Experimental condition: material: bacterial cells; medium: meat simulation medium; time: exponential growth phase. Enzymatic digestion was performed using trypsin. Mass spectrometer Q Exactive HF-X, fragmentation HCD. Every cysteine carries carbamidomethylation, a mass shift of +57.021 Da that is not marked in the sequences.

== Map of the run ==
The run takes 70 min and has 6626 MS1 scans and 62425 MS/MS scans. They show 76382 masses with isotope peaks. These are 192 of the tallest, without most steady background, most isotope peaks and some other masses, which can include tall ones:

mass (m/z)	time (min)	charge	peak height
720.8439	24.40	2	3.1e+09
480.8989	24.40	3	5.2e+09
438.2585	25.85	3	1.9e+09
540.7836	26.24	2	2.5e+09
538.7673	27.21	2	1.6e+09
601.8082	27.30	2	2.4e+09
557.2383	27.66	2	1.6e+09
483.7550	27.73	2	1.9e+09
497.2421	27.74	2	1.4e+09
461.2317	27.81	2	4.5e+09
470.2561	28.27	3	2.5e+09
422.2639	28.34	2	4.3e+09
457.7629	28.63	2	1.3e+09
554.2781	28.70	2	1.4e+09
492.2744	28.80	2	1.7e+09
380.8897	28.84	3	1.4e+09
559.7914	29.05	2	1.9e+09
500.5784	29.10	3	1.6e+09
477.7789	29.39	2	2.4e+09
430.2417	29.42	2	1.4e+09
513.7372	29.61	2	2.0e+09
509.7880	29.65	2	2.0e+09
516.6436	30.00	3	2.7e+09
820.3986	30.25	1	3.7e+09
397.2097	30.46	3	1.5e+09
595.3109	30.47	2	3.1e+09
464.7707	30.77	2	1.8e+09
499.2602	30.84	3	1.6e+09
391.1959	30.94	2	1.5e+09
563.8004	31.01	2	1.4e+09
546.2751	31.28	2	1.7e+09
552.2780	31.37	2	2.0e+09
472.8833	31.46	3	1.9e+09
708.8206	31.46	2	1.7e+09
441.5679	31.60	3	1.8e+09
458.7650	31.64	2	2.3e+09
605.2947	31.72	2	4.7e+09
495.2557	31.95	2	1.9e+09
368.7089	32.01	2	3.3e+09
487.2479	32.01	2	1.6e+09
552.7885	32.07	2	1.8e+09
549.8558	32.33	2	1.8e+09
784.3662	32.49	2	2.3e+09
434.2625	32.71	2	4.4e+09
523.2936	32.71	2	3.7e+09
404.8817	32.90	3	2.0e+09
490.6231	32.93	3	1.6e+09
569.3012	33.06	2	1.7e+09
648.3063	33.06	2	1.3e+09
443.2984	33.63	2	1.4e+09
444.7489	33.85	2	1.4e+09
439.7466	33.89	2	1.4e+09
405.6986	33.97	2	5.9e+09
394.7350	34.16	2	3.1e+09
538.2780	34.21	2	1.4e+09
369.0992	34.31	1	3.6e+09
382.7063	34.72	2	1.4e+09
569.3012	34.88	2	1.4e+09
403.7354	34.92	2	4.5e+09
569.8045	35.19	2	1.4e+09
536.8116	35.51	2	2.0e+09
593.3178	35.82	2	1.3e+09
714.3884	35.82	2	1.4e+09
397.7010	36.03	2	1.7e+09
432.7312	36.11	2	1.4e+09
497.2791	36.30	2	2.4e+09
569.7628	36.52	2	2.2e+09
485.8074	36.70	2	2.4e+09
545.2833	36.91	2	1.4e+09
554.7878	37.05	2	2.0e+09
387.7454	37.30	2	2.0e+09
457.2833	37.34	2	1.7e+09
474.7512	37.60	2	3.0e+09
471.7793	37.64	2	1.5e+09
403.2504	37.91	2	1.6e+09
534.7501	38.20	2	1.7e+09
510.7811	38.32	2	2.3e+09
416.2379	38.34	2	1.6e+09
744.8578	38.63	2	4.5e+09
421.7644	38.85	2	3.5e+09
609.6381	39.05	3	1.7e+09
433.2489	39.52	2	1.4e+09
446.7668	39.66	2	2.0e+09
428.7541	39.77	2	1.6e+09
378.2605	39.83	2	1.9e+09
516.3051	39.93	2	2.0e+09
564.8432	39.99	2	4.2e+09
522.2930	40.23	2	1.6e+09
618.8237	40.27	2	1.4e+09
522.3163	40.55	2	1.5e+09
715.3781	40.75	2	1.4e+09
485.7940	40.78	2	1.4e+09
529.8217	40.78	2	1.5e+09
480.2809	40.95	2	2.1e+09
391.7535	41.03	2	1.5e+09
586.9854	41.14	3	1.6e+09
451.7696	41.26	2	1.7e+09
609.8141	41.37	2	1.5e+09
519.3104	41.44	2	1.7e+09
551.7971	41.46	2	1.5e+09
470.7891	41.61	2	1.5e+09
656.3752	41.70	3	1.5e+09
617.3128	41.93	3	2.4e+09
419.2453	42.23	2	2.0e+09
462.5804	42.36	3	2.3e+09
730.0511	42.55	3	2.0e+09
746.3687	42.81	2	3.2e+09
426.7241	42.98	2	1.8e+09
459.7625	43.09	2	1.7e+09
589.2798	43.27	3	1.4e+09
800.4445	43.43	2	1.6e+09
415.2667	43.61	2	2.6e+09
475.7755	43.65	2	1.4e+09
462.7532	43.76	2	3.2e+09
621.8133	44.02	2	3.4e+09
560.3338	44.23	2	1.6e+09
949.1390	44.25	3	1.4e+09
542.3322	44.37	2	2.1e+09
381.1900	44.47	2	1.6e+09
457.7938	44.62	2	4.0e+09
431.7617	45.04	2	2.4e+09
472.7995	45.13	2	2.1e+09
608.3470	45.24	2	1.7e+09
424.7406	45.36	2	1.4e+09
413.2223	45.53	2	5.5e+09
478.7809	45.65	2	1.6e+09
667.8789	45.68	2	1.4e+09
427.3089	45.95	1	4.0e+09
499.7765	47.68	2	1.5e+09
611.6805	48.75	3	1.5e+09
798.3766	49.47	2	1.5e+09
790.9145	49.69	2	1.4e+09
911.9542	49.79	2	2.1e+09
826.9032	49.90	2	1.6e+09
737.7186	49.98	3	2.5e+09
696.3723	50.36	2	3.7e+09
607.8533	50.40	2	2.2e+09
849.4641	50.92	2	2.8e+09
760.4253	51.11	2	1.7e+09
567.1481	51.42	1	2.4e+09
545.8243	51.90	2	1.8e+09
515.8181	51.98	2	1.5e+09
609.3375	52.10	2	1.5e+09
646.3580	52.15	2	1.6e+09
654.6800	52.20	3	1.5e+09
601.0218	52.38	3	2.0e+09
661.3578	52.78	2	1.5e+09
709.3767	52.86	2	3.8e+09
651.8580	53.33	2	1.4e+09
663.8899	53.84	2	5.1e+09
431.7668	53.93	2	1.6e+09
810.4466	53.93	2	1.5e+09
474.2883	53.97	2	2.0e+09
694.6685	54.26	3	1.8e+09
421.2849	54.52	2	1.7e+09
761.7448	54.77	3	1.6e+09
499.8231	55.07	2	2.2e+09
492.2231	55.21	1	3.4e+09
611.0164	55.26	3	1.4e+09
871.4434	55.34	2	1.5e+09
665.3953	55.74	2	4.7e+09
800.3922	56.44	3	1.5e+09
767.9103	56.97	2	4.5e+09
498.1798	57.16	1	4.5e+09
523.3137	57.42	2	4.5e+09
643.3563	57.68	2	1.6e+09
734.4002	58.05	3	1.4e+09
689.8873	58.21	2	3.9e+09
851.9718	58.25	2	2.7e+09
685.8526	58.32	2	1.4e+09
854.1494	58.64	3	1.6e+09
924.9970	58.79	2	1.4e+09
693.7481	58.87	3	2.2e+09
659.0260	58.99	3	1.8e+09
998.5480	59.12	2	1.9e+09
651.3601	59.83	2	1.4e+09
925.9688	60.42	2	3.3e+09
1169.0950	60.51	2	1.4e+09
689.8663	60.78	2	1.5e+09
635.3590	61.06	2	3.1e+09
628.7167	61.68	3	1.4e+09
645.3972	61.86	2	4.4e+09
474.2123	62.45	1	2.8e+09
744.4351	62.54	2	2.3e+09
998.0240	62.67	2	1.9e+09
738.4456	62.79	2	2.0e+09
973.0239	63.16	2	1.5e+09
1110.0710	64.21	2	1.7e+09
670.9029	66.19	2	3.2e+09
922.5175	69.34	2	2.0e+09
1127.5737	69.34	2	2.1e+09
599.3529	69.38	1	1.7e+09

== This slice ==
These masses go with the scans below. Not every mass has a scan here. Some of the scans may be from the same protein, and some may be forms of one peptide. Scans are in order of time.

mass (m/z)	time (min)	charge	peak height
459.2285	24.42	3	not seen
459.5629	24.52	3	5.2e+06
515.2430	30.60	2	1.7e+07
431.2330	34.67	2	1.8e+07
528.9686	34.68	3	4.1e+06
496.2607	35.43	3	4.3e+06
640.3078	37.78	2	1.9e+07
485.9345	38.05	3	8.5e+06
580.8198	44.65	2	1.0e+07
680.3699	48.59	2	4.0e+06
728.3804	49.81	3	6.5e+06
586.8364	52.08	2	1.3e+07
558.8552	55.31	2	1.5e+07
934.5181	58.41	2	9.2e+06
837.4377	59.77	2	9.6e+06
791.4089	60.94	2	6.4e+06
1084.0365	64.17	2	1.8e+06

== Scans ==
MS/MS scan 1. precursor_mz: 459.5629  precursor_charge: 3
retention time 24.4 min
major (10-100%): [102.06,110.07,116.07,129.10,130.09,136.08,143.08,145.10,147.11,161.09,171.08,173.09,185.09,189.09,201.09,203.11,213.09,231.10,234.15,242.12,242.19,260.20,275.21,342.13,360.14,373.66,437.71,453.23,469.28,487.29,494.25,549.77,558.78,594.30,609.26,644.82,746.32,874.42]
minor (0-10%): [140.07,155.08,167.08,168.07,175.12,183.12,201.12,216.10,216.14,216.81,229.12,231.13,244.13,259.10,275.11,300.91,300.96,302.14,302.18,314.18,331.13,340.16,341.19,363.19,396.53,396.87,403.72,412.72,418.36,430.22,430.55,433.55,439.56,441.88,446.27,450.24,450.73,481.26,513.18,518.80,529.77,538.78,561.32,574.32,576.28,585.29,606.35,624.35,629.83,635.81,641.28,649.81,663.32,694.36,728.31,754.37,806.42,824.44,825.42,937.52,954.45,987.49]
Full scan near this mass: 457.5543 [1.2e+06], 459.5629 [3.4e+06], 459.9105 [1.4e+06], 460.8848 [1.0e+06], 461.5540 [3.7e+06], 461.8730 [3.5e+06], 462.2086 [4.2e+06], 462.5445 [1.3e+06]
Labelled peaks: {"y1+ +K": 147.11, "y2+ +S": 234.15, "y3+ +E": 363.19, "y5+ +DM": 609.26, "y6+ +H": 746.32, "y6++": 373.66, "y7+ +K": 874.42, "y7++": 437.71, "y8++ +I": 494.25, "y9++ +E": 558.78, "y10++ +A": 594.30, "y10+++": 396.53, "y11++ +T": 644.82, "y11+++": 430.22, "b2+ +ST": 189.09, "y1-H2O+": 129.10, "y1-NH3+": 130.09, "y2-H2O+": 216.14, "y3-H2O++": 173.09, "y6-H2O+": 728.31, "y9-H2O++": 549.77, "y10-H2O++": 585.29, "y11-H2O++": 635.81, "b2-H2O+": 171.08, "b3-H2O+": 242.12, "a2+": 161.09, "p-H2O+++": 453.23, "internal AE": 201.09, "internal IK": 242.19, "internal TAE": 302.14, "internal AEI": 314.18, "internal HDME": 513.18, "imm(E)": 102.06, "imm(H)": 110.07, "y10+++ isotope": 396.87, "y11+++ isotope": 430.55}
Proposed sequence: STAEIKHDMESK via the M+1 peak
Confidence: 99%
Source protein: Transcription-repair-coupling factor (mfd, A0AAW9JMN0)

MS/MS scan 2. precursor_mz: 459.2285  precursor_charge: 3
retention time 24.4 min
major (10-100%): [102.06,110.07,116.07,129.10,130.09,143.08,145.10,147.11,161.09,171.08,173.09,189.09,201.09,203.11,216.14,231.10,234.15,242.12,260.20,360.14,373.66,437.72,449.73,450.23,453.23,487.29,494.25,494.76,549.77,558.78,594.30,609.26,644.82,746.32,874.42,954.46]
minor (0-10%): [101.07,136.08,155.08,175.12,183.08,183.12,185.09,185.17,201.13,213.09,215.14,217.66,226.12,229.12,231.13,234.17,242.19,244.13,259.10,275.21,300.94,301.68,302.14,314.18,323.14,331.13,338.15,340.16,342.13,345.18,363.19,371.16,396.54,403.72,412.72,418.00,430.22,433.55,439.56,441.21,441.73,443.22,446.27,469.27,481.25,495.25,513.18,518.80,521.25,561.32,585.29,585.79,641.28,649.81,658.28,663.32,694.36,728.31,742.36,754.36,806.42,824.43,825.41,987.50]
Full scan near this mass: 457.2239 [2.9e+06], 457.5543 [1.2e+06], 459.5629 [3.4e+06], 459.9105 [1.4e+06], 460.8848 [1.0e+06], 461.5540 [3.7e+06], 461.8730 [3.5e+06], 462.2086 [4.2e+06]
Labelled peaks: {"y1+ +K": 147.11, "y2+ +S": 234.15, "y3+ +E": 363.19, "y5+ +DM": 609.26, "y6+ +H": 746.32, "y6++": 373.66, "y7+ +K": 874.42, "y7++": 437.72, "y8+ +I": 987.50, "y9++ +E": 558.78, "y10++ +A": 594.30, "y10+++": 396.54, "y11++ +T": 644.82, "y11+++": 430.22, "b2+ +ST": 189.09, "b8++": 441.73, "y1-H2O+": 129.10, "y1-NH3+": 130.09, "y2-H2O+": 216.14, "y3-H2O+": 345.18, "y3-H2O++": 173.09, "y6-H2O+": 728.31, "y9-H2O++": 549.77, "y10-H2O++": 585.29, "y10-NH3++": 585.79, "b2-H2O+": 171.08, "b3-H2O+": 242.12, "b4-H2O+": 371.16, "a2+": 161.09, "p-H2O+++": 453.23, "internal AE-H2O": 183.08, "internal AE": 201.09, "internal IK": 242.19, "internal TAE": 302.14, "internal AEI": 314.18, "internal HDME": 513.18, "imm(E)": 102.06, "imm(H)": 110.07}
Proposed sequence: STAEIKHDMESK
Confidence: 99%
Source protein: Transcription-repair-coupling factor (mfd, A0AAW9JMN0)

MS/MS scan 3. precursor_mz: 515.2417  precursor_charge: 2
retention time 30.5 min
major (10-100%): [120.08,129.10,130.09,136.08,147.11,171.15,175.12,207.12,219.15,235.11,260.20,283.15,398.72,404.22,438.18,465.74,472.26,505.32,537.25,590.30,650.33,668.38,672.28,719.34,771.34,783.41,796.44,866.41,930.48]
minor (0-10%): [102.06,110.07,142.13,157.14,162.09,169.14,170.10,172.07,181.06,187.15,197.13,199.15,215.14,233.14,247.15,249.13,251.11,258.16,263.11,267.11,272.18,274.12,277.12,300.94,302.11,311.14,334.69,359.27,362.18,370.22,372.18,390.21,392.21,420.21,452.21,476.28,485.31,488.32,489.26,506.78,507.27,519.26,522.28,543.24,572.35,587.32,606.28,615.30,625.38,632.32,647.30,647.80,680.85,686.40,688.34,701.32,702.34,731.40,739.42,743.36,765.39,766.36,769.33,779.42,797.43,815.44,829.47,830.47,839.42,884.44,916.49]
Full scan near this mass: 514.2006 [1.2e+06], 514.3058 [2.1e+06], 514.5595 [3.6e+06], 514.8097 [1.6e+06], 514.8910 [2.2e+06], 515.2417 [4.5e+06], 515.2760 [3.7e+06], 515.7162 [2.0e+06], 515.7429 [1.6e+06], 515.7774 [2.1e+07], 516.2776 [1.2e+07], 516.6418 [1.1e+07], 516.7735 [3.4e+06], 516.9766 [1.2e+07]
Labelled peaks: {"y1+ +R": 175.12, "y3+ +TQ": 404.22, "y4+ +D": 519.26, "y5+ +A": 590.30, "y6+ +E": 719.34, "y7+ +F": 866.41, "b2+ +YF": 311.14, "y6-H2O+": 701.32, "a2+": 283.15, "imm(E)": 102.06, "imm(F)": 120.08, "imm(Y)": 136.08}
Proposed sequence: YFEADTQR
Confidence: 99%
Source protein: Transcription-repair-coupling factor (mfd, A0AAW9JMN0)
Probable second peptide in the scan: SFGNHEVLK/2 at m/z 515.78, with y1+ 147.11, b2+ 235.11, y2+ 260.20, y3+ 359.27, y4+ 488.32, y5+ 625.38, b6+ 672.28, y6+ 739.42, y7+ 796.44, b8+ 884.44

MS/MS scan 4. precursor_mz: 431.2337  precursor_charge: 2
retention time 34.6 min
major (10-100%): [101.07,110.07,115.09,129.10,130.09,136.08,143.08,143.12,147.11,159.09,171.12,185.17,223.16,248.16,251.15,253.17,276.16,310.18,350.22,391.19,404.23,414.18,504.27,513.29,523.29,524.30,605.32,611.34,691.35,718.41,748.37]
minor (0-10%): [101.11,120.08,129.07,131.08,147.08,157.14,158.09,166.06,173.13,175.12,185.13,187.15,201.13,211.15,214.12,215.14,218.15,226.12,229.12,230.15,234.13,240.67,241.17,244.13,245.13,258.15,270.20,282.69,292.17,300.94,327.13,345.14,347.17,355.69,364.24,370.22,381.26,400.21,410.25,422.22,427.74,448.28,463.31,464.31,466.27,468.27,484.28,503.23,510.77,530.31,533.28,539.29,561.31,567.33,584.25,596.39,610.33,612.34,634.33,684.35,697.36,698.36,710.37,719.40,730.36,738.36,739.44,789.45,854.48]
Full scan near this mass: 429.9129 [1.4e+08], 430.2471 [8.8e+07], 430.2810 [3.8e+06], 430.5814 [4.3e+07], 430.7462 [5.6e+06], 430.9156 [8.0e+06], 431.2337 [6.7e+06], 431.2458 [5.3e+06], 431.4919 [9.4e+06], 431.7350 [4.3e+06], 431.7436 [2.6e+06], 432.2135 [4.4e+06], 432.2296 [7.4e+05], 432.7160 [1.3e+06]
Labelled peaks: {"y1+ +K": 147.11, "y2+ +A": 218.15, "y3+ +W": 404.23, "y4+ +E": 533.28, "y5+ +T": 634.33, "y6+ +G": 691.35, "y7+ +G": 748.37, "b2+ +LG": 171.12, "y1-H2O+": 129.10, "y1-NH3+": 130.09, "y2-NH3+": 201.13, "y7-H2O+": 730.36, "a2+": 143.12, "p-H2O++": 422.22, "internal GGTE": 345.14, "imm(K)": 101.11, "imm(W)": 159.09}
Proposed sequence: LGGTEWAK
Confidence: 99%
Source protein: Transcription-repair-coupling factor (mfd, A0AAW9JMN0)
Probable second peptide in the scan: AALTIDEK/2 at m/z 430.75, with b2+ 143.08, y2+ 276.16, y3+ 391.19, y4+ 504.27, y5+ 605.32, y6+ 718.41, y7+ 789.45

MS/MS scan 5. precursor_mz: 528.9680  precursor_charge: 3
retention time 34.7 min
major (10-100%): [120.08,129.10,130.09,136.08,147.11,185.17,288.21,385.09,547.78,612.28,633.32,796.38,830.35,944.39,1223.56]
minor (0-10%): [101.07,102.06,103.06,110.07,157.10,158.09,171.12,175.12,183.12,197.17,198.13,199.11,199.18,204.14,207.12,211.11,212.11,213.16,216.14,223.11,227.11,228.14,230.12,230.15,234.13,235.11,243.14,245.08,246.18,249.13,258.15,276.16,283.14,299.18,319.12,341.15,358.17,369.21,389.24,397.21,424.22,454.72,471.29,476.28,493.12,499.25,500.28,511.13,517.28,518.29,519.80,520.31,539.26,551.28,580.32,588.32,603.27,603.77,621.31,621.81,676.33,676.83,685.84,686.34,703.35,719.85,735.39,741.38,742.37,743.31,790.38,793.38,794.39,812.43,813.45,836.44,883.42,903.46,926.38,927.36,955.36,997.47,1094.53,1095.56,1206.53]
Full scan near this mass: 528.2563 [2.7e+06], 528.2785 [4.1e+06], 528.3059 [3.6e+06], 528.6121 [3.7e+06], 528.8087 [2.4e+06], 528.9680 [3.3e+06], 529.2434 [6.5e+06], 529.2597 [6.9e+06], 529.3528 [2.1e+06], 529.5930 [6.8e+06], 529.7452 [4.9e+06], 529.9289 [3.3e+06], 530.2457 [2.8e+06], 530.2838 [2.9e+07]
Labelled peaks: {"y1+ +R": 175.12, "y2+ +L": 288.21, "y4+ +ND": 517.28, "y5+ +A": 588.32, "y6+ +F": 735.39, "y7+ +T": 836.44, "y9++ +HQ": 551.28, "y1-NH3+": 158.09, "imm(Q)": 101.07, "imm(H)": 110.07, "imm(F)": 120.08, "y4+ isotope": 518.29}
Proposed sequence: KILQHQTFANDLR via the M+1 peak
Confidence: 85%
Source protein: Transcription-repair-coupling factor (mfd, A0AAW9JMN0)

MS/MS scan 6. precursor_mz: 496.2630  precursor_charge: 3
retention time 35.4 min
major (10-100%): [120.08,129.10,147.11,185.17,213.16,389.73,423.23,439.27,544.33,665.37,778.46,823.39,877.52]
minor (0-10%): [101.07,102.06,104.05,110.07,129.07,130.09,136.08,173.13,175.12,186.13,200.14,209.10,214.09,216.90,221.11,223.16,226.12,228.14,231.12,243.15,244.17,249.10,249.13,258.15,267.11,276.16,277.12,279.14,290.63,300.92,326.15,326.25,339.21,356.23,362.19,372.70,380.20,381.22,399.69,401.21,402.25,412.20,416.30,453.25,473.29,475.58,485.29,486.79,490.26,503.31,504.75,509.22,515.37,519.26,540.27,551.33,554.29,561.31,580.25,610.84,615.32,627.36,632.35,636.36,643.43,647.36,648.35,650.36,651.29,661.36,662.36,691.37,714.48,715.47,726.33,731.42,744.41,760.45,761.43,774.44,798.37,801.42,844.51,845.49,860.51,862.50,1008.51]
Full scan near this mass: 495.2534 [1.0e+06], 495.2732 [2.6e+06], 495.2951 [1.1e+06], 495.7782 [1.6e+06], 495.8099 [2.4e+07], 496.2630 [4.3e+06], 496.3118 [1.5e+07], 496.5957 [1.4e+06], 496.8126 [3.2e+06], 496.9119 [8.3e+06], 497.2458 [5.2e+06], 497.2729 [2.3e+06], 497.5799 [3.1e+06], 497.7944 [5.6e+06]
Labelled peaks: {"y1+ +R": 175.12, "y4+ +FSM": 540.27, "y6+ +GE": 726.33, "y7+ +P": 823.39, "y7++": 412.20, "y9+ +GK": 1008.51, "y9++": 504.75, "y10++ +V": 554.29, "y11++ +L": 610.84, "y12+++ +H": 453.25, "b2+ +EH": 267.11, "b3+ +L": 380.20, "b7+": 761.43, "b7++": 381.22, "y5-H2O+": 651.29, "y5-H2O++": 326.15, "b2-H2O+": 249.10, "b3-H2O+": 362.19, "b6-NH3+": 647.36, "b7-NH3+": 744.41, "b8-NH3++": 401.21, "a1+": 102.06, "p-H2O+++": 490.26, "imm(M)": 104.05, "imm(H)": 110.07, "imm(F)": 120.08}
Proposed sequence: EHLVGKPGEFSMR
Confidence: 99%
Source protein: Transcription-repair-coupling factor (mfd, A0AAW9JMN0)
Probable second peptide in the scan: IVLNKFEK/2 at m/z 495.81, with y1+ 147.11, b2+ 213.16, y2+ 276.16, b3+ 326.25, y3+ 423.23, y4+ 551.33, y5+ 665.37, y6+ 778.46, b7+ 844.51, y7+ 877.52

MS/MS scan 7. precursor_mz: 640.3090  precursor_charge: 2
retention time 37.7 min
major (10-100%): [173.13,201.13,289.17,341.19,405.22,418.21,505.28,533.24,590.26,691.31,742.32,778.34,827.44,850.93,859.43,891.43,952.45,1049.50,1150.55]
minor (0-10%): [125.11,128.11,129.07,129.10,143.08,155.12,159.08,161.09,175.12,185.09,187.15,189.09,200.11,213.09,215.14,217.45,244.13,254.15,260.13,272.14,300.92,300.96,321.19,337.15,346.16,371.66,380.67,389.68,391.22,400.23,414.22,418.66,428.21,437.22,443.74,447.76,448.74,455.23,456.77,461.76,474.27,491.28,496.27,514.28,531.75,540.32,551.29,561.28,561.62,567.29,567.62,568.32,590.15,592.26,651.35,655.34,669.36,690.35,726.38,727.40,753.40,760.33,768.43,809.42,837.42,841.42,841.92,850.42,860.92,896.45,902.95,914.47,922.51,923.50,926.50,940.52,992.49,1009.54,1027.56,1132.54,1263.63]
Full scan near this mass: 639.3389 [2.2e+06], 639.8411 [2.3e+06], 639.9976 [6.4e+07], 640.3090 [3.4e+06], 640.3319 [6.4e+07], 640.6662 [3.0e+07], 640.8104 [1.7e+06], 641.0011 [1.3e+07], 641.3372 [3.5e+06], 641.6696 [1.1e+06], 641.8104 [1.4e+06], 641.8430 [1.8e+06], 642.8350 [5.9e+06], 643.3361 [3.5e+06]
Labelled peaks: {"y1+ +R": 175.12, "y4+ +AVE": 474.27, "y6+ +SE": 690.35, "y7+ +F": 837.42, "y8+ +D": 952.45, "b2+ +AG": 129.07, "b3+ +A": 200.11, "b6+ +QDF": 590.26, "y9-H2O++": 531.75}
Proposed sequence: AGAQDFSEAVER
Confidence: 90%
Source protein: Transcription-repair-coupling factor (mfd, A0AAW9JMN0)

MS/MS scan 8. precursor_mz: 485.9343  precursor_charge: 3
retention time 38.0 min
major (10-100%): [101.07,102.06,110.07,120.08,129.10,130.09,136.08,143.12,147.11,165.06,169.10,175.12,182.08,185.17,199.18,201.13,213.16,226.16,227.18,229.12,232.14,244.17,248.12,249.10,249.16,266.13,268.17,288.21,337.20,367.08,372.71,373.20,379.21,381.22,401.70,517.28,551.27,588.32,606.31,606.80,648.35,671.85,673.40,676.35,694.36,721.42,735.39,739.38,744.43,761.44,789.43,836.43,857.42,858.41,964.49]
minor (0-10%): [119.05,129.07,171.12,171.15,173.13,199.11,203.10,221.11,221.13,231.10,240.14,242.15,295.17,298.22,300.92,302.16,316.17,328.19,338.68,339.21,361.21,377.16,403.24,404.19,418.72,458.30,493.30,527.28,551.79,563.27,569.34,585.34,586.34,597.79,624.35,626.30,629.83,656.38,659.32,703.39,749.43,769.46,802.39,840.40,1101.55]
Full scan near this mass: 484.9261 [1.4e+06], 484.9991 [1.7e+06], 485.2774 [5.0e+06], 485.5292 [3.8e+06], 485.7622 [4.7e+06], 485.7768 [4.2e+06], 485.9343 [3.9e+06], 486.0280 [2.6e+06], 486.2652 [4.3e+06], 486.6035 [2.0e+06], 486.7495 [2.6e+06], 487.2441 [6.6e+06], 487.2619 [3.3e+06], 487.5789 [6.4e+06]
Labelled peaks: {"y1+ +R": 175.12, "y2+ +L": 288.21, "y3+ +D": 403.24, "y4+ +N": 517.28, "y5+ +A": 588.32, "y6+ +F": 735.39, "y7+ +T": 836.43, "y8+ +Q": 964.49, "y9+ +H": 1101.55, "y11++ +LQ": 671.85, "b2+ +IL": 227.18, "b6+": 721.42, "b6++": 361.21, "b9++ +FAN": 527.28, "y10-H2O++": 606.31, "y10-NH3++": 606.80, "b6-H2O+": 703.39, "a2+": 199.18, "internal LQH": 379.21, "imm(Q)": 101.07, "imm(H)": 110.07, "imm(F)": 120.08}
Proposed sequence: ILQHQTFANDLR
Confidence: 99%
Source protein: Transcription-repair-coupling factor (mfd, A0AAW9JMN0)

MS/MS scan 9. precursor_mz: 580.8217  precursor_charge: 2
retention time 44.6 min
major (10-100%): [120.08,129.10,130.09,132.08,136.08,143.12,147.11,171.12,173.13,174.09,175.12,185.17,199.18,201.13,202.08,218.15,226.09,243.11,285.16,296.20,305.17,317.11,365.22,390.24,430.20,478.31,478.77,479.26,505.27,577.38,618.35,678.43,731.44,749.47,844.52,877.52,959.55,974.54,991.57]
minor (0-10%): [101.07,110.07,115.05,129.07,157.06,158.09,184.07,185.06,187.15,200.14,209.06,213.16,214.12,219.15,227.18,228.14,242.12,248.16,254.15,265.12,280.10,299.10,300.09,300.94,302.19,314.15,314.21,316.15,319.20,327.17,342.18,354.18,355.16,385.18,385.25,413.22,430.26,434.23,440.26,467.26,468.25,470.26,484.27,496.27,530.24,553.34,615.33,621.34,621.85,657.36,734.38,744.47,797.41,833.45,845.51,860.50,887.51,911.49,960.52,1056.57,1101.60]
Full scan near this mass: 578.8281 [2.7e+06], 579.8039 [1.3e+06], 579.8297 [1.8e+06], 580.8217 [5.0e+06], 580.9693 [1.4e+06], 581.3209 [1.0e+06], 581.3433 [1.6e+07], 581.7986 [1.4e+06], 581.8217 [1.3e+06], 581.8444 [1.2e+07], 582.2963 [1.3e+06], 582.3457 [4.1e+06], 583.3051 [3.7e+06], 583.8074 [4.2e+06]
Labelled peaks: {"y1+ +K": 147.11, "y2+ +T": 248.16, "y3+ +A": 319.20, "y4+ +A": 390.24, "y5+ +D": 505.27, "y6+ +L": 618.35, "y7+ +I": 731.44, "y8+ +L": 844.52, "y9+ +D": 959.55, "b2+ +NS": 202.08, "b3+ +D": 317.11, "b4+ +L": 430.20, "y1-H2O+": 129.10, "y1-NH3+": 130.09, "b2-H2O+": 184.07, "b2-NH3+": 185.06, "b3-H2O+": 299.10, "b3-NH3+": 300.09, "a2+": 174.09, "internal SDL": 316.15}
Proposed sequence: NSDLILDAATK
Confidence: 99%
Source protein: Transcription-repair-coupling factor (mfd, A0AAW9JMN0)
Probable second peptide in the scan: AVNQATVLFAK/2 at m/z 581.35, with b2+ 171.12, y2+ 218.15, b3+ 285.16, y3+ 365.22, b4+ 413.22, y4+ 478.31, y5+ 577.38, y6+ 678.43, y7+ 749.47, y8+ 877.52, y9+ 991.57

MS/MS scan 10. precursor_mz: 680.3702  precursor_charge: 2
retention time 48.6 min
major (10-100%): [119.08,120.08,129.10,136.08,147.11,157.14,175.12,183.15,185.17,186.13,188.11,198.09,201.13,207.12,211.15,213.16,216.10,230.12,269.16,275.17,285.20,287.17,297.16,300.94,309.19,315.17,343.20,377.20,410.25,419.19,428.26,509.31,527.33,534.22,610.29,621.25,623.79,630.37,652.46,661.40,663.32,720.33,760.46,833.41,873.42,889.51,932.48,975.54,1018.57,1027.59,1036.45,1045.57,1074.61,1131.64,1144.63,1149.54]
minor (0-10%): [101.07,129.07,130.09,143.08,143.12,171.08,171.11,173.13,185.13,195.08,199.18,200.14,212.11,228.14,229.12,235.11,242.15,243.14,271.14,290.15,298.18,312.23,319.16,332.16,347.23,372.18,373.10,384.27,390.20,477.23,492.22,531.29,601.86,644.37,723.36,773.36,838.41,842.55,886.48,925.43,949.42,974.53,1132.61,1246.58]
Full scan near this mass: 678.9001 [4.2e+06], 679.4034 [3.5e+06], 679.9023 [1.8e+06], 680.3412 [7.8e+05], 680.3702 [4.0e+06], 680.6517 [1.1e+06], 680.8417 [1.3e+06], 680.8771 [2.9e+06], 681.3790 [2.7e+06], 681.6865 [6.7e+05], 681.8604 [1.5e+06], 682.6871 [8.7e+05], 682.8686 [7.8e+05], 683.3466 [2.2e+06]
Labelled peaks: {"y1+ +R": 175.12, "y2+ +D": 290.15, "y3+ +E": 419.19, "y4+ +D": 534.22, "y5+ +S": 621.25, "y6+ +V": 720.33, "y7+ +I": 833.41, "y8+ +V": 932.48, "y9+ +L": 1045.57, "y10+ +V": 1144.63, "b2+ +NT": 216.10, "b3+ +V": 315.17, "b4+ +L": 428.26, "b5+ +V": 527.33, "b2-H2O+": 198.09, "b3-H2O+": 297.16, "b4-H2O+": 410.25, "b5-H2O+": 509.31, "a2+": 188.11, "a3+": 287.17, "internal TV-CO": 173.13, "internal VL-CO": 185.17, "internal TV": 201.13, "internal VL": 213.16, "internal VLV": 312.23}
Proposed sequence: NTVLVIVSDEDR
Confidence: 99%
Source protein: Transcription-repair-coupling factor (mfd, A0AAW9JMN0)

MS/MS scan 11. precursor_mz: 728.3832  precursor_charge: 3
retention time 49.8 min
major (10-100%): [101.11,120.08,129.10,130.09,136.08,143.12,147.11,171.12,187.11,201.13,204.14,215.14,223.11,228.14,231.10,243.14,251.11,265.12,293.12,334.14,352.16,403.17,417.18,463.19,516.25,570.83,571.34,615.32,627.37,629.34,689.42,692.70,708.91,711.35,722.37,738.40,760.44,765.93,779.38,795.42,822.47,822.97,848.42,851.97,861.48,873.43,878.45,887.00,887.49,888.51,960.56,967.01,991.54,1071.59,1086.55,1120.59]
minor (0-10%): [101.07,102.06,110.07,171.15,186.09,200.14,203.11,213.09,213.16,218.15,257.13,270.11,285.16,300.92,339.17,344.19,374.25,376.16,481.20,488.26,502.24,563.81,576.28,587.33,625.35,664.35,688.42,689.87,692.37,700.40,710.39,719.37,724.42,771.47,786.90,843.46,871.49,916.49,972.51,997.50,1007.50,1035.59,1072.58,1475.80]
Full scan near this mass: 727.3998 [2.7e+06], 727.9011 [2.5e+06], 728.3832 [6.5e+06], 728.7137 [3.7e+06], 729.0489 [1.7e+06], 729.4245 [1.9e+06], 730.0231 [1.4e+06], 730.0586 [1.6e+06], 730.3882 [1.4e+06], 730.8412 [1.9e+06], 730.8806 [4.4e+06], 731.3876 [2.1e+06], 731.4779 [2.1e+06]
Labelled peaks: {"y1+ +K": 147.11, "y2+ +G": 204.14, "y4+ +GI": 374.25, "y6+ +NH": 625.35, "y7+ +V": 724.42, "y8+ +H": 861.48, "y13++": 689.87, "y14+ +P": 1475.80, "y14++": 738.40, "y15++ +N": 795.42, "y16++ +L": 851.97, "y17++ +E": 916.49, "y18++ +T": 967.01, "b2+ +SY": 251.11, "b3+ +T": 352.16, "b4+ +E": 481.20, "y1-H2O+": 129.10, "y1-NH3+": 130.09, "y2-NH3+": 187.11, "y15-NH3++": 786.90, "y16-NH3++": 843.46, "b3-H2O+": 334.14, "b4-H2O+": 463.19, "b5-H2O+": 576.28, "a2+": 223.11, "p-H2O+++": 722.37, "internal GIG": 228.14, "internal PGD": 270.11, "internal TEL": 344.19, "internal PGDF": 417.18, "internal PGDFV": 516.25, "internal PGDFVV": 615.32, "imm(K)": 101.11, "imm(E)": 102.06, "imm(H)": 110.07, "imm(F)": 120.08, "imm(Y)": 136.08}
Proposed sequence: SYTELNPGDFVVHVNHGIGK
Confidence: 90%
Source protein: Transcription-repair-coupling factor (mfd, A0AAW9JMN0)

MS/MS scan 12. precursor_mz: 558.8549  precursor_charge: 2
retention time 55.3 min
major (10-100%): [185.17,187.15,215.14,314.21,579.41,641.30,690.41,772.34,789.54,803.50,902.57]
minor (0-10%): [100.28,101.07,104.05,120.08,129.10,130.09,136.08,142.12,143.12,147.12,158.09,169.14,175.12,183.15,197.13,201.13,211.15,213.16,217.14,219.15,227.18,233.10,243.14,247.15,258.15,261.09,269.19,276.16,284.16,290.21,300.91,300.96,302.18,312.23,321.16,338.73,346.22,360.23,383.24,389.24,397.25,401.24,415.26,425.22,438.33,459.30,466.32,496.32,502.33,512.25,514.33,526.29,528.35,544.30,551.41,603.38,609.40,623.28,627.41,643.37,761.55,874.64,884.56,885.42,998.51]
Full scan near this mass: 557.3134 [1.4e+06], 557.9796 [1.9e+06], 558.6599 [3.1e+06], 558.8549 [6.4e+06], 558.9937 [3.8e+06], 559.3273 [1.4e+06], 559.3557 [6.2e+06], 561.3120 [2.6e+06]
Labelled peaks: {"y1+ +K": 147.12, "y2+ +E": 276.16, "y3+ +L": 389.24, "y4+ +I": 502.33, "y5+ +T": 603.38, "y6+ +S": 690.41, "y7+ +I": 803.50, "y8+ +V": 902.57, "b2+ +TL": 215.14, "b3+ +V": 314.21, "b5+ +IS": 514.33, "y1-H2O+": 129.10, "y1-NH3+": 130.09, "y2-H2O+": 258.15, "y8-H2O+": 884.56, "b2-H2O+": 197.13, "b5-H2O+": 496.32, "a2+": 187.15, "internal LV-CO": 185.17, "internal IS": 201.13, "internal LV": 213.16, "internal IL": 227.18, "internal LE": 243.14, "internal IST-H2O": 284.16, "internal IST": 302.18, "internal VIST": 401.24, "internal ISTI": 415.26}
Proposed sequence: TLVISTILEK
Confidence: 99%
Source protein: Transcription-repair-coupling factor (mfd, A0AAW9JMN0)
Probable second peptide in the scan: RPVILPIIMESSYR/3 at m/z 558.66, with y1+ 175.12, y3+ 425.22, b4+ 466.32, y4+ 512.25, b5+ 579.41, y5+ 641.30, y6+ 772.34, b7+ 789.54, y7+ 885.42, y8+ 998.51

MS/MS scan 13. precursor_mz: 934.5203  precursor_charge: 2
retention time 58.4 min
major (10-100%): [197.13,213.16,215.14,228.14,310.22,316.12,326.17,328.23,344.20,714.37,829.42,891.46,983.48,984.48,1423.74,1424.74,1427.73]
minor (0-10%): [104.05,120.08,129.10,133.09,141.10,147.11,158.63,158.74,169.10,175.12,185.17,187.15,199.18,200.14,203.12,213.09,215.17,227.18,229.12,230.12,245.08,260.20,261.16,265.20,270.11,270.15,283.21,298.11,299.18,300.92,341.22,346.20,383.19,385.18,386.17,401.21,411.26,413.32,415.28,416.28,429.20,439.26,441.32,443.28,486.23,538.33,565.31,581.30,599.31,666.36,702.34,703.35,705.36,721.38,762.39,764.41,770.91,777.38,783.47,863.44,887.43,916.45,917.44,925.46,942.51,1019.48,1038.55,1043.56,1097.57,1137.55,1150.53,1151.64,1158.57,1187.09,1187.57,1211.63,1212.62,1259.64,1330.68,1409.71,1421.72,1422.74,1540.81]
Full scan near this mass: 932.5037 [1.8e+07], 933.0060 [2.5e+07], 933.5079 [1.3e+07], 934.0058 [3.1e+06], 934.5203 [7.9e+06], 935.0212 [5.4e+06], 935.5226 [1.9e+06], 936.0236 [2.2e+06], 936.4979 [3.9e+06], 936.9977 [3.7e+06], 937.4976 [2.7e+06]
Labelled peaks: {"y1+ +K": 147.11, "y2+ +L": 260.20, "y5+ +SSM": 565.31, "y6+ +T": 666.36, "y7+ +Y": 829.42, "y8+ +I": 942.51, "y9+ +T": 1043.56, "y11+ +TD": 1259.64, "y12+ +A": 1330.68, "y13+ +P": 1427.73, "y13++": 714.37, "y14+ +L": 1540.81, "y14++": 770.91, "b2+ +IT": 215.14, "b3+ +I": 328.23, "b4+ +L": 441.32, "y1-H2O+": 129.10, "y13-H2O+": 1409.71, "y13-H2O++": 705.36, "b2-H2O+": 197.13, "b3-H2O+": 310.22, "a2+": 187.15, "a4+": 413.32, "internal PA-CO": 141.10, "internal PA": 169.10, "internal IL-CO": 199.18, "internal IL": 227.18, "internal PAT": 270.15, "internal PATD": 385.18, "internal PATDT": 486.23, "internal PATDTI": 599.31, "imm(M)": 104.05}
Proposed sequence: ITILPATDTIYTSSMLK
Confidence: 99%
Source protein: Transcription-repair-coupling factor (mfd, A0AAW9JMN0)
Probable second peptide in the scan: EDAIVNGDTAVIDFEGFKDGVAFEGGK/3 at m/z 934.13, with b2+ 245.08, y3+ 261.16, b3+ 316.12, b4+ 429.20, y8+ 764.41

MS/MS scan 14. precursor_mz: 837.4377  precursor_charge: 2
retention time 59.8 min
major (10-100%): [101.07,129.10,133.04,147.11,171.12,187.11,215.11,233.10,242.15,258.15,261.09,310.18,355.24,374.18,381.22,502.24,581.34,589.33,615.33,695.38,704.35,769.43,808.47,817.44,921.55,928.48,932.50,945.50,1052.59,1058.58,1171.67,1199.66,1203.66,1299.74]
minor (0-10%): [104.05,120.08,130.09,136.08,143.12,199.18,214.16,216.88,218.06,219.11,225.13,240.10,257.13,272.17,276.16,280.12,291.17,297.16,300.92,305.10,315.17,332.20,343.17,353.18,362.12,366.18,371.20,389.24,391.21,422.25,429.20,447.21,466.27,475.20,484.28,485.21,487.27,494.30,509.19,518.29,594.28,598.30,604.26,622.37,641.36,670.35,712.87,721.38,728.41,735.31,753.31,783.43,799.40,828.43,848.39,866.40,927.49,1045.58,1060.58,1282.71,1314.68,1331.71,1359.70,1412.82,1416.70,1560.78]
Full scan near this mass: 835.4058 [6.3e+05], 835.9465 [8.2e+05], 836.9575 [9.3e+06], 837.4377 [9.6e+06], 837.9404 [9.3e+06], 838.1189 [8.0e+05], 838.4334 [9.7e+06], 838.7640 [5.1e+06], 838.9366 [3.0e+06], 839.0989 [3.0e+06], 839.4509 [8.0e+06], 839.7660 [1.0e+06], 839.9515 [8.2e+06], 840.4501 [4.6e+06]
Labelled peaks: {"y1+ +K": 147.11, "y3+ +FQ": 422.25, "y5+ +SL": 622.37, "y6+ +F": 769.43, "y7+ +Y": 932.50, "y8+ +L": 1045.58, "y10+ +GT": 1203.66, "y11+ +Q": 1331.71, "b2+ +DV": 215.11, "b3+ +Q": 343.17, "y1-H2O+": 129.10, "y1-NH3+": 130.09, "y2-NH3+": 258.15, "y11-NH3+": 1314.68, "y12-H2O++": 721.38, "a2+": 187.11, "a3+": 315.17, "p-H2O++": 828.43, "imm(Q)": 101.07, "imm(F)": 120.08, "imm(Y)": 136.08}
Proposed sequence: DVQQGTLYFSLFQK
Confidence: 90%
Source protein: Transcription-repair-coupling factor (mfd, A0AAW9JMN0)
Probable second peptide in the scan: MEIQLLQIDAELEK/2 at m/z 836.96, with b2+ 261.09, y2+ 276.16, b3+ 374.18, y3+ 389.24, b4+ 502.24, y4+ 518.29, y5+ 589.33, b5+ 615.33, y6+ 704.35, b6+ 728.41, y7+ 817.44, y8+ 945.50, y9+ 1058.58, y10+ 1171.67, y11+ 1299.74, y12+ 1412.82

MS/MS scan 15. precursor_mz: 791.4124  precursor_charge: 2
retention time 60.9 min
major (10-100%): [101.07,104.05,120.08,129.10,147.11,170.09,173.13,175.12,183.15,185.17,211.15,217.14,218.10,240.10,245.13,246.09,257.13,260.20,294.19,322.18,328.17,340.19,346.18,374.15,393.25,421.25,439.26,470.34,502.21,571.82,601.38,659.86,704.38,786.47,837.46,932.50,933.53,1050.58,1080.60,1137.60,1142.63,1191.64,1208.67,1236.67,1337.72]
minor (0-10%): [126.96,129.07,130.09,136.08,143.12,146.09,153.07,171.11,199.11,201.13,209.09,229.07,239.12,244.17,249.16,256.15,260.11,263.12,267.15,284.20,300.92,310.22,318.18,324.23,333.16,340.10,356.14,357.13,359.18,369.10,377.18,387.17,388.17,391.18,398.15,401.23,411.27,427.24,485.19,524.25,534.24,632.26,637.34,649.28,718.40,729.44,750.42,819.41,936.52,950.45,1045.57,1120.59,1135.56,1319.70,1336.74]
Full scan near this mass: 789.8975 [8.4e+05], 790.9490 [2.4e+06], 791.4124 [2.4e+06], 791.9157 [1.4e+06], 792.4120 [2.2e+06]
Labelled peaks: {"y1+ +K": 147.11, "y2+ +L": 260.20, "y4+ +PL": 470.34, "y5+ +M": 601.38, "y6+ +Q": 729.44, "y7+ +G": 786.47, "y8+ +F": 933.53, "y9+ +F": 1080.60, "y10+ +Q": 1208.67, "b2+ +NM": 246.09, "b3+ +Q": 374.15, "b4+ +Q": 502.21, "b5+ +F": 649.28, "y1-H2O+": 129.10, "y1-NH3+": 130.09, "y10-NH3+": 1191.64, "y11-NH3+": 1319.70, "b2-NH3+": 229.07, "b3-H2O+": 356.14, "b3-NH3+": 357.13, "b4-NH3+": 485.19, "b5-NH3+": 632.26, "a2+": 218.10, "internal PLL": 324.23, "internal FGQ": 333.16, "internal MQQ": 388.17, "imm(Q)": 101.07, "imm(M)": 104.05, "imm(F)": 120.08}
Proposed sequence: NMQQFFGQMPLLK
Confidence: 99%
Source protein: Transcription-repair-coupling factor (mfd, A0AAW9JMN0)
Probable second peptide in the scan: MITVSNVSLLFSDR/2 at m/z 791.43, with y1+ 175.12, b2+ 245.13, b3+ 346.18, y3+ 377.18, y4+ 524.25, y5+ 637.34, y6+ 750.42, y7+ 837.46, y8+ 936.52, y9+ 1050.58, y10+ 1137.60, y11+ 1236.67, y12+ 1337.72

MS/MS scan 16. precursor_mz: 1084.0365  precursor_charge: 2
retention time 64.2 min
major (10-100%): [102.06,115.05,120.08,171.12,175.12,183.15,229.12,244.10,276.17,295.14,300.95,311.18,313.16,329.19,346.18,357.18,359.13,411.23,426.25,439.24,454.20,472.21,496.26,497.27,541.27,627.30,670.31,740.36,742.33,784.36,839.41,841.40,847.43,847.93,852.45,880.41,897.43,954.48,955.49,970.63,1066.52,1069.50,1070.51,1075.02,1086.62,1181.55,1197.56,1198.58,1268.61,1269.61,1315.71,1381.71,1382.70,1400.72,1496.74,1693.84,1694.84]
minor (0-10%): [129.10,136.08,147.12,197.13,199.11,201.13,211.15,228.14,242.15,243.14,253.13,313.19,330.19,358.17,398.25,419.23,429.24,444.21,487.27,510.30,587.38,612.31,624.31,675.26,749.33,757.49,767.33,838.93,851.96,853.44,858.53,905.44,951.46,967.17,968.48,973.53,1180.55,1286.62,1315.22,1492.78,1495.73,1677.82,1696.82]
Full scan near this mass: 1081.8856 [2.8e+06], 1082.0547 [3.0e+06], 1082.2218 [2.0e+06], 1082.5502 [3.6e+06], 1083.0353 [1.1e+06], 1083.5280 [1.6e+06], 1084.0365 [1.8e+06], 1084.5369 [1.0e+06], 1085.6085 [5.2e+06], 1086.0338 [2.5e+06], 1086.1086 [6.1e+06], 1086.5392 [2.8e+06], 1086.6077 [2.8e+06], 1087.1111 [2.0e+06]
Labelled peaks: {"y1+ +R": 175.12, "y2+ +T": 276.17, "y3+ +Y": 439.24, "y4+ +G": 496.26, "y5+ +M": 627.30, "y6+ +D": 742.33, "y7+ +V": 841.40, "y8+ +L": 954.48, "y9+ +D": 1069.50, "y10+ +Q": 1197.56, "y11+ +A": 1268.61, "y12+ +L": 1381.71, "y13+ +N": 1495.73, "y15+ +PT": 1693.84, "y15++": 847.43, "b2+ +GG": 115.05, "b3+ +E": 244.10, "b4+ +L": 357.18, "b5+ +D": 472.21, "b7+ +PT": 670.31, "b8+ +N": 784.36, "b9+ +L": 897.43, "b10+ +A": 968.48, "y10-NH3+": 1180.55, "b5-H2O+": 454.20, "b8-NH3+": 767.33, "b9-NH3+": 880.41, "b10-NH3+": 951.46, "a4+": 329.19, "a5+": 444.21, "internal PTN-H2O": 295.14, "internal PTN": 313.16, "internal LAQ": 313.19, "internal ELD": 358.17, "imm(E)": 102.06, "imm(Y)": 136.08, "y15++ isotope": 847.93, "y8+ isotope": 955.49, "y9+ isotope": 1070.51, "y10-NH3+ isotope": 1181.55, "y10+ isotope": 1198.58, "y11+ isotope": 1269.61, "y12+ isotope": 1382.70, "y13+ isotope": 1496.74, "y15+ isotope": 1694.84}
Proposed sequence: GGELDPTNLAQDLVDMGYTR via the M+2 peak
Confidence: 99%
Source protein: Transcription-repair-coupling factor (mfd, A0AAW9JMN0)

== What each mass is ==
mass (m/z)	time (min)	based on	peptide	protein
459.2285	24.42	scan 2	STAEIKHDMESK	mfd
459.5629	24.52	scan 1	STAEIKHDMESK via the M+1 peak	mfd
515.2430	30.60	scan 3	YFEADTQR	mfd
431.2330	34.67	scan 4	LGGTEWAK	mfd
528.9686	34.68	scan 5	KILQHQTFANDLR via the M+1 peak	mfd
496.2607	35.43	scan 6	EHLVGKPGEFSMR	mfd
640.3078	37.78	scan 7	AGAQDFSEAVER	mfd
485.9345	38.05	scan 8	ILQHQTFANDLR	mfd
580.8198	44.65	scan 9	NSDLILDAATK	mfd
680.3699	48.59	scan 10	NTVLVIVSDEDR	mfd
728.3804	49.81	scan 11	SYTELNPGDFVVHVNHGIGK	mfd
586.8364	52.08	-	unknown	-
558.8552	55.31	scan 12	TLVISTILEK	mfd
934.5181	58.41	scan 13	ITILPATDTIYTSSMLK	mfd
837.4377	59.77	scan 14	DVQQGTLYFSLFQK	mfd
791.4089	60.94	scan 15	NMQQFFGQMPLLK	mfd
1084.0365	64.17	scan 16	GGELDPTNLAQDLVDMGYTR via the M+2 peak	mfd

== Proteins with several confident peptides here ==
- Scans 1, 2, 3, 4, 5, 6, 7, 8, 9, 10, 11, 12, 13, 14, 15 and 16: 15 peptides of Transcription-repair-coupling factor (mfd, A0AAW9JMN0). These scans cover residues 38-47, 144-176, 205-212, 220-259, 337-349, 354-367, 384-396, 407-418, 494-513, 566-573 and 629-640 of its 1177 residues.